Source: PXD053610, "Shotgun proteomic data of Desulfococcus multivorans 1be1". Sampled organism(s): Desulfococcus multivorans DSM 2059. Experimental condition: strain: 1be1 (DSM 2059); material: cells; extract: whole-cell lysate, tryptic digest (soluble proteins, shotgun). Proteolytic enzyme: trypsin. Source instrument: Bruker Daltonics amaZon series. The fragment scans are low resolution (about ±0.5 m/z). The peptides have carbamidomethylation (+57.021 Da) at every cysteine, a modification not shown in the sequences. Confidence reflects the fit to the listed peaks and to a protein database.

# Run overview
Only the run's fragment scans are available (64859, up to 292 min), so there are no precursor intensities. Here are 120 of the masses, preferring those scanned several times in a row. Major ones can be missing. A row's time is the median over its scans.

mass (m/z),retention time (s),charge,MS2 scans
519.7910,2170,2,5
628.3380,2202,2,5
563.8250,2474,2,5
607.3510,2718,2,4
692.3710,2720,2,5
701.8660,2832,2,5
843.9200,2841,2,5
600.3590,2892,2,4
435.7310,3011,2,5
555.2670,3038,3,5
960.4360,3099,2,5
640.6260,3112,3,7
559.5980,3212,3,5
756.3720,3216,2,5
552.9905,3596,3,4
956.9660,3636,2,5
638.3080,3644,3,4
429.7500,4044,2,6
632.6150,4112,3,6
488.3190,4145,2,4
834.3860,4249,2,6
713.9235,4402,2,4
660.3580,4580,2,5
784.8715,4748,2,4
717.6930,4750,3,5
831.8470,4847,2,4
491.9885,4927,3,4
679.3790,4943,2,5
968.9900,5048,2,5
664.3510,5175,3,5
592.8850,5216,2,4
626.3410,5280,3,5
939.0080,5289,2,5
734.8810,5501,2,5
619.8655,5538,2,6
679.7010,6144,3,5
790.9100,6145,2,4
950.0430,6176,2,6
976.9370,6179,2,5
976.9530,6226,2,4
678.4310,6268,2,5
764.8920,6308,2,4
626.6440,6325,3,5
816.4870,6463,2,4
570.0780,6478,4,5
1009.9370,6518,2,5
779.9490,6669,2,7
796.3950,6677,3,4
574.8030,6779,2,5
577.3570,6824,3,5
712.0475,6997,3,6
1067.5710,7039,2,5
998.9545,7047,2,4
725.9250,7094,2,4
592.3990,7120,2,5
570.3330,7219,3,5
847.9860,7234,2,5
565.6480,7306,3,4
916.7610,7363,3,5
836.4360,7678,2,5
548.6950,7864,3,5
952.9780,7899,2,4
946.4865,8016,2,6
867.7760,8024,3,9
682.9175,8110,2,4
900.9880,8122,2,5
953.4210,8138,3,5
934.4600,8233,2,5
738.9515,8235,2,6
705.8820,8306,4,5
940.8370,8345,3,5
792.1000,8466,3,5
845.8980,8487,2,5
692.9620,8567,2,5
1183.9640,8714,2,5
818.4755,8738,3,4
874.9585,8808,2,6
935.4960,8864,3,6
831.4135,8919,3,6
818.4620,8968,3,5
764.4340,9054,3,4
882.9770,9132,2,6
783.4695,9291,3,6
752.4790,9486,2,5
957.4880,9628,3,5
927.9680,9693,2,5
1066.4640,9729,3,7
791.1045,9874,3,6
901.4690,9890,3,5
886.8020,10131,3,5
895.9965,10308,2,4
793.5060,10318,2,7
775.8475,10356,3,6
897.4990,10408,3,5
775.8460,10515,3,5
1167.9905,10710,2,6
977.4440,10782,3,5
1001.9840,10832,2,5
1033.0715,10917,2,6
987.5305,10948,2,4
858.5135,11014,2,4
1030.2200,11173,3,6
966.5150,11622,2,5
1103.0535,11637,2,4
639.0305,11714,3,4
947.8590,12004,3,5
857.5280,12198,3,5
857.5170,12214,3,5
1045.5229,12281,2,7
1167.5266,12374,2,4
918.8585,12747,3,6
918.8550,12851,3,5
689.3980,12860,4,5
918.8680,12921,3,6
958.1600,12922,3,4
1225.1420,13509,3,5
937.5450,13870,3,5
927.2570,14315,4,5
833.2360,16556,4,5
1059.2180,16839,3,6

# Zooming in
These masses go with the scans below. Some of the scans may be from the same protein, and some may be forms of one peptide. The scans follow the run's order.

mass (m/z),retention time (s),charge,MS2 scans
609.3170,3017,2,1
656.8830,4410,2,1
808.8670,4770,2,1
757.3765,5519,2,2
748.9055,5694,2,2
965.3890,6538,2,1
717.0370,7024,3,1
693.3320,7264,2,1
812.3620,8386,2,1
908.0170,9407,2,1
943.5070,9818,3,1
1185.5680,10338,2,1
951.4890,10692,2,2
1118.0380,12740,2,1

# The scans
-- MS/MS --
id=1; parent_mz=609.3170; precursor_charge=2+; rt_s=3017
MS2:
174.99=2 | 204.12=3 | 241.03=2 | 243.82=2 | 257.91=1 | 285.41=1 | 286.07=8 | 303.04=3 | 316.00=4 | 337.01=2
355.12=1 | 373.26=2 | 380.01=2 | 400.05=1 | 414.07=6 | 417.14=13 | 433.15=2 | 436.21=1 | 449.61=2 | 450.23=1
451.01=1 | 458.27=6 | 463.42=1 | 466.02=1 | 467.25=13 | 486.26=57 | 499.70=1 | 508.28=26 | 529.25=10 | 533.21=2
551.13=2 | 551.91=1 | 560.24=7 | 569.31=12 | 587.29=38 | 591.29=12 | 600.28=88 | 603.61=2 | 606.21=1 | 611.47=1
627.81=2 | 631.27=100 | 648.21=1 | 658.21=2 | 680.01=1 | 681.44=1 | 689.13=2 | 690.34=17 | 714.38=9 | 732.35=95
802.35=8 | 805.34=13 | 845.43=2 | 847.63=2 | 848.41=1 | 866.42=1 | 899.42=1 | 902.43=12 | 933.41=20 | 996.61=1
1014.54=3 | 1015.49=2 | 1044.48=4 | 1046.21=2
Putative peptide: SDLGLTPTNDGK - firm, 99%
Labelled peaks: 204.12 (y_2) | 631.27 (y_6) | 732.35 (y_7) | 845.43 (y_8) | 902.43 (y_9) | 508.28 (y_10²⁺) | 373.26 (b_4) | 486.26 (b_5) | 587.29 (b_6) | 1014.54 (b_10) | 714.38 (y_7-H2O) | 569.31 (b_6-H2O) | 458.27 (a_5) | 600.28 (p-H2O²⁺)

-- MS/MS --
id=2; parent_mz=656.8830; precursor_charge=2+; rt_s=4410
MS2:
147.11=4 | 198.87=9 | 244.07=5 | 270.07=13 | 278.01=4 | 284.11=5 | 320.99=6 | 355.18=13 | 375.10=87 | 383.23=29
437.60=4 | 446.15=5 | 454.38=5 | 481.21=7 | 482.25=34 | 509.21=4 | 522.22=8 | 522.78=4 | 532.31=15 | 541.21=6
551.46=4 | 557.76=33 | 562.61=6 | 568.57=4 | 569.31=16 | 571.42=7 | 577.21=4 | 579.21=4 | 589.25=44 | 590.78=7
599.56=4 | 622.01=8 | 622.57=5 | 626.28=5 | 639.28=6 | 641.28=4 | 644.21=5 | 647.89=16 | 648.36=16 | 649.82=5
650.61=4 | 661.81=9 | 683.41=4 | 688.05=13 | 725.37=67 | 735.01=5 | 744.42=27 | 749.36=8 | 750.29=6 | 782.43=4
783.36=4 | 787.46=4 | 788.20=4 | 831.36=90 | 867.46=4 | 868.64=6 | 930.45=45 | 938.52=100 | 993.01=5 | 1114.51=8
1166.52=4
Putative peptide: VVAIVSPNSAPMK - firm, 99%
Labelled peaks: 147.11 (y_1) | 278.01 (y_2) | 375.10 (y_3) | 446.15 (y_4) | 744.42 (y_7) | 831.36 (y_8) | 930.45 (y_9) | 522.22 (y_10²⁺) | 1114.51 (y_11) | 557.76 (y_11²⁺) | 270.07 (b_3) | 383.23 (b_4) | 482.25 (b_5) | 569.31 (b_6) | 867.46 (b_9) | 938.52 (b_10) | 1166.52 (b_12) | 355.18 (a_4) | 454.38 (a_5) | 647.89 (p-H2O²⁺)

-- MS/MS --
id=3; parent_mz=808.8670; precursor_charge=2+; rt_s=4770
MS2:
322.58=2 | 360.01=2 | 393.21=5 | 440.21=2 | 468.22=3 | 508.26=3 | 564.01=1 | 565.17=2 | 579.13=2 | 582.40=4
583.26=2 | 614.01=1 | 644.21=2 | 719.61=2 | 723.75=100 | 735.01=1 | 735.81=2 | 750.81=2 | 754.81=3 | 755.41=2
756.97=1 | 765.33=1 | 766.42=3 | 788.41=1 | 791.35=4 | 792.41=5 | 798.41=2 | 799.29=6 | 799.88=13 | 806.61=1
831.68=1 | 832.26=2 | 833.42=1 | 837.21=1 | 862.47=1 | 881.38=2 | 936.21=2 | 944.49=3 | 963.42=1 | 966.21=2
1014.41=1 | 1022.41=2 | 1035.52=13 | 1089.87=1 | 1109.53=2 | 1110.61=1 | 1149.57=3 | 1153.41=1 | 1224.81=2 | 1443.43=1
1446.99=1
Putative peptide: AVPEANPETEADAFR - firm, 99%
Labelled peaks: 393.21 (y_3) | 508.26 (y_4) | 1035.52 (y_9) | 1149.57 (y_10) | 723.75 (y_13²⁺) | 468.22 (b_5) | 582.40 (b_6) | 792.41 (y_7-NH3) | 799.88 (p-H2O²⁺) | 583.26 (b_6 iso1)

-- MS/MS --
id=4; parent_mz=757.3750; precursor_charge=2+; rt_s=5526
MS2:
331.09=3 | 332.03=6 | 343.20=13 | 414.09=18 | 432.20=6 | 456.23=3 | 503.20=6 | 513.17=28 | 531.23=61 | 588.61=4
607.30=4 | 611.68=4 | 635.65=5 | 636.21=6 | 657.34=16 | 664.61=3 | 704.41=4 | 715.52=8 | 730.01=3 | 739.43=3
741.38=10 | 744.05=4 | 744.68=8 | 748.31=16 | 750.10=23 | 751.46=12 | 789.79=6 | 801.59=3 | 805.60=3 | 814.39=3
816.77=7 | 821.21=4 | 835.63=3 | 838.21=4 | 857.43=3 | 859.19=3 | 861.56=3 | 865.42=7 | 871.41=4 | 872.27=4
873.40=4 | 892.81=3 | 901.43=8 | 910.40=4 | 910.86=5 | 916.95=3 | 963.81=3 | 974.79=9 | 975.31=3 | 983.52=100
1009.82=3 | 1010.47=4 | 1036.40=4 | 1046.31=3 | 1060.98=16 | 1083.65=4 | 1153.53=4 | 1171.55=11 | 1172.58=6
Putative peptide: SLCAVPEDEGLPVK - firm, 99%
Labelled peaks: 343.20 (y_3) | 456.23 (y_4) | 983.52 (y_9) | 657.34 (y_12²⁺) | 432.20 (b_4) | 531.23 (b_5) | 1171.55 (b_11) | 414.09 (b_4-H2O) | 513.17 (b_5-H2O) | 503.20 (a_5) | 748.31 (p-H2O²⁺) | 1172.58 (b_11 iso1)

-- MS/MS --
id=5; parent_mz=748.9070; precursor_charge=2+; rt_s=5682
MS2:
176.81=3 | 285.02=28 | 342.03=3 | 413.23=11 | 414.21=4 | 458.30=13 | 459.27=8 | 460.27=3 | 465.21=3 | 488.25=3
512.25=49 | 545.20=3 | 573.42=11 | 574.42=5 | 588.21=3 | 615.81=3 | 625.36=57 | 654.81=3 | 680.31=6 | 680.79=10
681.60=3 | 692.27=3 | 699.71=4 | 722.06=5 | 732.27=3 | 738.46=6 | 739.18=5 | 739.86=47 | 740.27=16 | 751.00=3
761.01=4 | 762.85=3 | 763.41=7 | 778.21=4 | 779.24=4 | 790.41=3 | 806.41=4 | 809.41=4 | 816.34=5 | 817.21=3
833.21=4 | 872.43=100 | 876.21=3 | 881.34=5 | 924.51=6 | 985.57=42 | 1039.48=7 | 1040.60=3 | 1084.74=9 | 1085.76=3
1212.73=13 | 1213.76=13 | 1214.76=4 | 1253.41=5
Putative peptide: HFGAVIPSDDIVAR - firm, 99%
Labelled peaks: 458.30 (y_4) | 573.42 (y_5) | 872.43 (y_8) | 985.57 (y_9) | 1084.74 (y_10) | 1212.73 (y_12) | 680.79 (y_13²⁺) | 285.02 (b_2) | 342.03 (b_3) | 413.23 (b_4) | 512.25 (b_5) | 625.36 (b_6) | 809.41 (b_8) | 924.51 (b_9) | 1039.48 (b_10) | 739.86 (p-H2O²⁺) | 414.21 (b_4 iso1) | 574.42 (y_5 iso1) | 1040.60 (b_10 iso1) | 1085.76 (y_10 iso1)

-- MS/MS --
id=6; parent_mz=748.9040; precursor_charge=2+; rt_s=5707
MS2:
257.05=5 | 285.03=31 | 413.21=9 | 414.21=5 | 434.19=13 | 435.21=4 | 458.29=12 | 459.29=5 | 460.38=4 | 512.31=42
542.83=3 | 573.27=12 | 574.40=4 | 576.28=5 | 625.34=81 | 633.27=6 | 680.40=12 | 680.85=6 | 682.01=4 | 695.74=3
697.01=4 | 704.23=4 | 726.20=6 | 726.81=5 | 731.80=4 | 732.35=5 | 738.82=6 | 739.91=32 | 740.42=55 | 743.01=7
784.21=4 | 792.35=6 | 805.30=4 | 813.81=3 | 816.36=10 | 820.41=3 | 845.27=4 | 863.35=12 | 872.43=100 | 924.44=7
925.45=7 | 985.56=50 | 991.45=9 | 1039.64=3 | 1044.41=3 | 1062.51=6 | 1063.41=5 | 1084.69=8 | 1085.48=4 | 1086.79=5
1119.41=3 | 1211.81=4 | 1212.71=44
Same precursor as scan 5 and at about the same time. The peaks in common include that scan's b_9, y_4, y_5, y_8, y_9, y_10, y_12 and y_13²⁺.
Putative peptide: HFGAVIPSDDIVAR - firm, 99%
Labelled peaks: 458.29 (y_4) | 573.27 (y_5) | 872.43 (y_8) | 985.56 (y_9) | 1084.69 (y_10) | 542.83 (y_10²⁺) | 1212.71 (y_12) | 680.40 (y_13²⁺) | 285.03 (b_2) | 413.21 (b_4) | 512.31 (b_5) | 625.34 (b_6) | 924.44 (b_9) | 257.05 (a_2) | 739.91 (p-H2O²⁺) | 574.40 (y_5 iso1)

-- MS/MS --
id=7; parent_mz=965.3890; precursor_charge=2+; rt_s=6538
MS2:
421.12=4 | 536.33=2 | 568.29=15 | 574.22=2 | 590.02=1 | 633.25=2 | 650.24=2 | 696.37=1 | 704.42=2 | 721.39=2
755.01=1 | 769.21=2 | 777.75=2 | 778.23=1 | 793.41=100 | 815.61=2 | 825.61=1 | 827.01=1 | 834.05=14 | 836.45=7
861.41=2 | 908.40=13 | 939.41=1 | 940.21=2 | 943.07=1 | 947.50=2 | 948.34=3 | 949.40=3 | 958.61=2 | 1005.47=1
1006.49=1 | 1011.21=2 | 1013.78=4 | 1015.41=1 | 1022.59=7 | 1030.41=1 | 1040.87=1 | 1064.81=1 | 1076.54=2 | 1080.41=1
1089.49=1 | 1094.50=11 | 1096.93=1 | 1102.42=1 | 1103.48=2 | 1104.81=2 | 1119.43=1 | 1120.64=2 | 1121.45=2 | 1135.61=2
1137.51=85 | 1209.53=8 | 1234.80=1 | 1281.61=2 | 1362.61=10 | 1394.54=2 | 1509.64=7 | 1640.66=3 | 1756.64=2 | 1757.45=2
Putative peptide: YVLCNADEGDPGAFMDR - firm, 99%
Labelled peaks: 421.12 (y_3) | 568.29 (y_4) | 696.37 (y_6) | 793.41 (y_7) | 908.40 (y_8) | 1094.50 (y_10) | 1209.53 (y_11) | 650.24 (b_5) | 836.45 (b_7) | 1022.59 (b_9) | 1137.51 (b_10) | 1362.61 (b_13) | 1509.64 (b_14) | 1640.66 (b_15) | 704.42 (b_6-NH3)

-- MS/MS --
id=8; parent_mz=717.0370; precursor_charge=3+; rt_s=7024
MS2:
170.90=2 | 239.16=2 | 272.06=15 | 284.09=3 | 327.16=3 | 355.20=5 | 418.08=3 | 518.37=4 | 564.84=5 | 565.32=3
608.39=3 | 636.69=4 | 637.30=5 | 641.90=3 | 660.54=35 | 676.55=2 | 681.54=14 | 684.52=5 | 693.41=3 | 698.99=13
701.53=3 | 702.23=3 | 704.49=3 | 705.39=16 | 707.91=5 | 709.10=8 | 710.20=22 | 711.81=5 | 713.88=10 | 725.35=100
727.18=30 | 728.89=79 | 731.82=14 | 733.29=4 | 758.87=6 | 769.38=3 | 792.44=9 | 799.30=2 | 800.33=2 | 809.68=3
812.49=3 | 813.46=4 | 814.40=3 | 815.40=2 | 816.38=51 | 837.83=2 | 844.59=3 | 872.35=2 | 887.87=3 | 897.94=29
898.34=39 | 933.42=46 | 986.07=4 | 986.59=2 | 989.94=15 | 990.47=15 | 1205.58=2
Putative peptide: VALAYDDEGSGPYLVDLSHK - good, 90%
Labelled peaks: 564.84 (y_10²⁺) | 608.39 (y_11²⁺) | 701.53 (y_13²⁺) | 758.87 (y_14²⁺) | 816.38 (y_15²⁺) | 898.34 (y_16²⁺) | 990.47 (y_18²⁺) | 660.54 (y_18³⁺) | 355.20 (b_4) | 518.37 (b_5) | 681.54 (y_6-NH3) | 933.42 (y_17²⁺ or b_18²⁺)

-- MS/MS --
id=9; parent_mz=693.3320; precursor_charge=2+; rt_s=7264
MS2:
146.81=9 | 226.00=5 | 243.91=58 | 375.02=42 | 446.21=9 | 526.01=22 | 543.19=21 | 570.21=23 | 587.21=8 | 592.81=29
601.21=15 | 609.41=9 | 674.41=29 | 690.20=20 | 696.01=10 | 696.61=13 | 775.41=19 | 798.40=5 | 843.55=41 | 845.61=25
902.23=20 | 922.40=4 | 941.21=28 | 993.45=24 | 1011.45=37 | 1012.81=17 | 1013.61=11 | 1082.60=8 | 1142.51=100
Putative peptide: ADADGIFSYAMPK - firm, 99%
Labelled peaks: 146.81 (y_1) | 243.91 (y_2) | 375.02 (y_3) | 446.21 (y_4) | 609.41 (y_5) | 696.61 (y_6) | 843.55 (y_7) | 543.19 (b_6) | 690.20 (b_7) | 1011.45 (b_10) | 1142.51 (b_11) | 226.00 (y_2-H2O) | 922.40 (b_9-H2O) | 993.45 (b_10-H2O)

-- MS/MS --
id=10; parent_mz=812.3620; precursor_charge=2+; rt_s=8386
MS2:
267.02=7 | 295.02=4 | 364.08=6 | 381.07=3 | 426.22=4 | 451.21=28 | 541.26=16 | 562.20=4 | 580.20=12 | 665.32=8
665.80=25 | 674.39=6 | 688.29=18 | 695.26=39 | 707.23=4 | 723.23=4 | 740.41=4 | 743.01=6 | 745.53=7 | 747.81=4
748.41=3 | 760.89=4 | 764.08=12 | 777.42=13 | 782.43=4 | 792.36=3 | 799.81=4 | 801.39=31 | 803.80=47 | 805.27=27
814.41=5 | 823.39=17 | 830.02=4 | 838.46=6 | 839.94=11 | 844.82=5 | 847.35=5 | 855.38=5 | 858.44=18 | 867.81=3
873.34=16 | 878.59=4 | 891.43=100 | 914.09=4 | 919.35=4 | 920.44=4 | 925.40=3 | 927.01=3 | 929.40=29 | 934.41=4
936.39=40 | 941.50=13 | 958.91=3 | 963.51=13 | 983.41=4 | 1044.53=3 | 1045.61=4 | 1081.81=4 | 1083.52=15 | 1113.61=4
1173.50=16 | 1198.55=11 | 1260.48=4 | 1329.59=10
Putative peptide: FFMDFIQDESCGK - firm, 99%
Labelled peaks: 364.08 (y_3) | 451.21 (y_4) | 580.20 (y_5) | 695.26 (y_6) | 823.39 (y_7) | 936.39 (y_8) | 1083.52 (y_9) | 1198.55 (y_10) | 1329.59 (y_11) | 665.32 (y_11²⁺) | 295.02 (b_2) | 426.22 (b_3) | 541.26 (b_4) | 688.29 (b_5) | 801.39 (b_6) | 929.40 (b_7) | 1044.53 (b_8) | 1173.50 (b_9) | 1260.48 (b_10) | 562.20 (y_5-H2O) | 805.27 (y_7-H2O) | 919.35 (y_8-NH3)

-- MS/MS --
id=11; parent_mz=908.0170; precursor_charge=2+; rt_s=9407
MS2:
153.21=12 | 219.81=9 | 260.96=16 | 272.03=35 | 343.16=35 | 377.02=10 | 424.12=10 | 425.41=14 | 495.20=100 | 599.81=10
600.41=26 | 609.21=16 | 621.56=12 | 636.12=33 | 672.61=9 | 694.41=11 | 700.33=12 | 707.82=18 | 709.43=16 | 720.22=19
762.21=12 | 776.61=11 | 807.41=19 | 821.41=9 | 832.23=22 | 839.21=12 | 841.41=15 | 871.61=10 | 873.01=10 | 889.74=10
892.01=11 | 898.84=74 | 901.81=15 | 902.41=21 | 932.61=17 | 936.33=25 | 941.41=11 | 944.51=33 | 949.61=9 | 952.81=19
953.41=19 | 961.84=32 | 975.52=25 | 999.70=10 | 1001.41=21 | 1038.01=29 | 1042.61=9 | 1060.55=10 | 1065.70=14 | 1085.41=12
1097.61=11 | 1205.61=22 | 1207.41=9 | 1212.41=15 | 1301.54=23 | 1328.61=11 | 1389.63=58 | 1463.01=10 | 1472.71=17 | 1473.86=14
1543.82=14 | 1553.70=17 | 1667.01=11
Putative peptide: ILFLLSEQSINDVAPR - speculative, 30%
Labelled peaks: 272.03 (y_2) | 343.16 (y_3) | 1328.61 (y_12) | 600.41 (b_5) | 944.51 (b_8) | 1472.71 (b_13) | 1543.82 (b_14) | 898.84 (p-H2O²⁺) | 1473.86 (b_13 iso1)

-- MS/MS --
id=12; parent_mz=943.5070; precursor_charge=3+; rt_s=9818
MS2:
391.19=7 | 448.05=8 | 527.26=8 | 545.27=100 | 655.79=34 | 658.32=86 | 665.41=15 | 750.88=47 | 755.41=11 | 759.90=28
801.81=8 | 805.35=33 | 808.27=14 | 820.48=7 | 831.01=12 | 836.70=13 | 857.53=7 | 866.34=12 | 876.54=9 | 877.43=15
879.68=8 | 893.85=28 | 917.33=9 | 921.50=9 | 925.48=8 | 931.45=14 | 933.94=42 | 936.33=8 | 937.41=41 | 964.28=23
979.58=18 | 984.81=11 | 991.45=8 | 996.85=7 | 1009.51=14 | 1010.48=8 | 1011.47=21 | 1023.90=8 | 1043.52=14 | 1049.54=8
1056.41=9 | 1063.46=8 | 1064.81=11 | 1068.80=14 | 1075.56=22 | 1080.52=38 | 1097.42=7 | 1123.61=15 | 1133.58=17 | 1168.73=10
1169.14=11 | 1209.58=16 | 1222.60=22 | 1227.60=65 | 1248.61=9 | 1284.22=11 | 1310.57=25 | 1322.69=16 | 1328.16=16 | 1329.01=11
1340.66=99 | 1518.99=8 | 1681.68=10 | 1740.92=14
Putative peptide: SILAIRPDLPIETVPGITSYQACASR - firm, 99%
Labelled peaks: 1043.52 (y_9) | 1310.57 (y_12) | 655.79 (y_12²⁺) | 820.48 (y_15²⁺) | 1222.60 (y_22²⁺) | 866.34 (b_8) | 979.58 (b_9) | 1518.99 (b_14) | 759.90 (b_14²⁺) | 893.85 (b_17²⁺) | 1133.58 (b_21²⁺) | 1169.14 (b_22²⁺) | 1248.61 (b_23²⁺) | 1284.22 (b_24²⁺) | 1328.16 (b_25²⁺) | 750.88 (b_14-H2O²⁺) | 937.41 (p-H2O³⁺)

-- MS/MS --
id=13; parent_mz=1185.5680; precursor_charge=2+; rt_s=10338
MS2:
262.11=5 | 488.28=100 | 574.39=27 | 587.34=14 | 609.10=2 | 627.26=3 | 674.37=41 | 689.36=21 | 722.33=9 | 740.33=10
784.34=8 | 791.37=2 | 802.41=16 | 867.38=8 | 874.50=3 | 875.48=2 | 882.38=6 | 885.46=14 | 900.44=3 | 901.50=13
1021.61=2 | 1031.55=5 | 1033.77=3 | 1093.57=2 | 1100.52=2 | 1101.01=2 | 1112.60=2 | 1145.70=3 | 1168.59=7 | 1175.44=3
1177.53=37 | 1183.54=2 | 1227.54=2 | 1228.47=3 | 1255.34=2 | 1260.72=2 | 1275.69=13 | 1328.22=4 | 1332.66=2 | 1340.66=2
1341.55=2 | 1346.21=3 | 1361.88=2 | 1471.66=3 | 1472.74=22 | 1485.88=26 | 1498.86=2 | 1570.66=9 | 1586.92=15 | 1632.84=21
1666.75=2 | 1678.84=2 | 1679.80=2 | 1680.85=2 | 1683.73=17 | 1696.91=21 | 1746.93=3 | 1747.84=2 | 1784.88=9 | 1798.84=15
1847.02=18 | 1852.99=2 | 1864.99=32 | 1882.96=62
Putative peptide: ADYYGTLTPLAQMASLSVPESR - good, 90%
Labelled peaks: 262.11 (y_2) | 488.28 (y_4) | 587.34 (y_5) | 674.37 (y_6) | 874.50 (y_8) | 1275.69 (y_12) | 1485.88 (y_14) | 1586.92 (y_15) | 784.34 (b_7) | 885.46 (b_8) | 1696.91 (b_16) | 1882.96 (b_18) | 867.38 (b_8-H2O) | 1678.84 (b_16-H2O) | 1864.99 (b_18-H2O) | 1177.53 (p-NH3²⁺)

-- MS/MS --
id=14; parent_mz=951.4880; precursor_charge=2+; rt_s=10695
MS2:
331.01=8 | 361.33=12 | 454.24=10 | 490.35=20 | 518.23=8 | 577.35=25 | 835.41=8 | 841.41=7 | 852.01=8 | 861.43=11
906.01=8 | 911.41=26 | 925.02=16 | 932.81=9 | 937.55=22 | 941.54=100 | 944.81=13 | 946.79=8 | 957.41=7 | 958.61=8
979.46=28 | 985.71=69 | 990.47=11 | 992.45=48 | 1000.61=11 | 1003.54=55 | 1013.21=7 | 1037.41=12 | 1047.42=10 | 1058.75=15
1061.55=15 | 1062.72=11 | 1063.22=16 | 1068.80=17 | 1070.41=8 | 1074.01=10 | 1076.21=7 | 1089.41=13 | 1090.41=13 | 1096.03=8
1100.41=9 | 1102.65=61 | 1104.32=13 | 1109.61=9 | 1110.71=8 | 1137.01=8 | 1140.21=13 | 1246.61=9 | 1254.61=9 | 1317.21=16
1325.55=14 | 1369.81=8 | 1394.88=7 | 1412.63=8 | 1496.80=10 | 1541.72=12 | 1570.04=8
Putative peptide: GTPEDIEVLEELSETIK - tentative, 45%
Labelled peaks: 361.33 (y_3) | 490.35 (y_4) | 577.35 (y_5) | 1061.55 (y_9) | 841.41 (b_8) | 1325.55 (b_12) | 1412.63 (b_13) | 1541.72 (b_14) | 1394.88 (b_13-H2O) | 1062.72 (y_9 iso1)

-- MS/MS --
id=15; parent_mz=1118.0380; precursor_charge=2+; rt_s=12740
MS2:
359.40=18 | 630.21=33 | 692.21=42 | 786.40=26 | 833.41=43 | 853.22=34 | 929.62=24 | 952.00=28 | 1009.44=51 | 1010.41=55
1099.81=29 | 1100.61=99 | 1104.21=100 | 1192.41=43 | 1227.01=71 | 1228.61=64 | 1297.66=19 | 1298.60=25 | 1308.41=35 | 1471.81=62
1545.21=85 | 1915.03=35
Putative peptide: FWWDESSAPVTSLVEAAIAR - good, 90%
Labelled peaks: 359.40 (y_3) | 630.21 (y_6) | 929.62 (y_9) | 1227.01 (y_12) | 1297.66 (y_13) | 1471.81 (y_15) | 1009.44 (b_8) | 833.41 (b_6-H2O)

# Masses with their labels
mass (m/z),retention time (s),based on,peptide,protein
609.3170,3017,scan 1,SDLGLTPTNDGK,frr
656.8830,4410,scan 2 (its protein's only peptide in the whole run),VVAIVSPNSAPMK,Putative regulatory protein dsmv_0166 (S7TPD9) (rests on one peptide)
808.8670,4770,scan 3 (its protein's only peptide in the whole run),AVPEANPETEADAFR,"ABC-type transporter, substrate-binding protein (S7V6F3) (rests on one peptide)"
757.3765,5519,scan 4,SLCAVPEDEGLPVK,Methyl-viologen-reducing hydrogenase delta subunit (S7TGK7)
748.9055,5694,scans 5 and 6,HFGAVIPSDDIVAR,"Nickel transport complex protein, NikM subunit, transmembrane (S7TRW9)"
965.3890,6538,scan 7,YVLCNADEGDPGAFMDR,Respiratory-chain NADH dehydrogenase domain 51 kDa subunit (S7TMD9)
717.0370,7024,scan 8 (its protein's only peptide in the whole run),VALAYDDEGSGPYLVDLSHK,Glycine cleavage T protein (Aminomethyl transferase) (S7U0D1) (rests on one peptide)
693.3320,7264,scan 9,ADADGIFSYAMPK,"Nickel transport complex protein, NikM subunit, transmembrane (S7TRW9)"
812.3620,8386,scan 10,FFMDFIQDESCGK,Respiratory-chain NADH dehydrogenase domain 51 kDa subunit (S7TMD9)
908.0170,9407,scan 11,ILFLLSEQSINDVAPR (only a guess),"Flagellar assembly protein T N-terminal domain-containing protein (S7V5H4), if the peptide is right"
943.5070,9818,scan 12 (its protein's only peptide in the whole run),SILAIRPDLPIETVPGITSYQACASR,Precorrin-2 C20-methyltransferase (S7UYL2) (rests on one peptide)
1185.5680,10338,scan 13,ADYYGTLTPLAQMASLSVPESR,frr
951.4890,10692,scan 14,GTPEDIEVLEELSETIK (only a guess),"Respiratory-chain NADH dehydrogenase domain 51 kDa subunit (S7TMD9), if the peptide is right"
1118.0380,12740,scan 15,FWWDESSAPVTSLVEAAIAR,Flagellar assembly protein T N-terminal domain-containing protein (S7V5H4)

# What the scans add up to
- Scans 1 and 13: 2 peptides of Ribosome-recycling factor (frr, S7VA82). These scans cover residues 42-63 and 85-96 of its 185 residues.
- Scans 5, 6 and 9: 2 peptides of Nickel transport complex protein, NikM subunit, transmembrane (dsmv_2470, S7TRW9). These scans cover residues 26-39 and 217-229 of its 268 residues.
- Scans 7 and 10: 2 peptides of Respiratory-chain NADH dehydrogenase domain 51 kDa subunit (dsmv_2920, S7TMD9). These scans cover residues 210-226 and 465-477 of its 615 residues. Scan 14 may belong here too.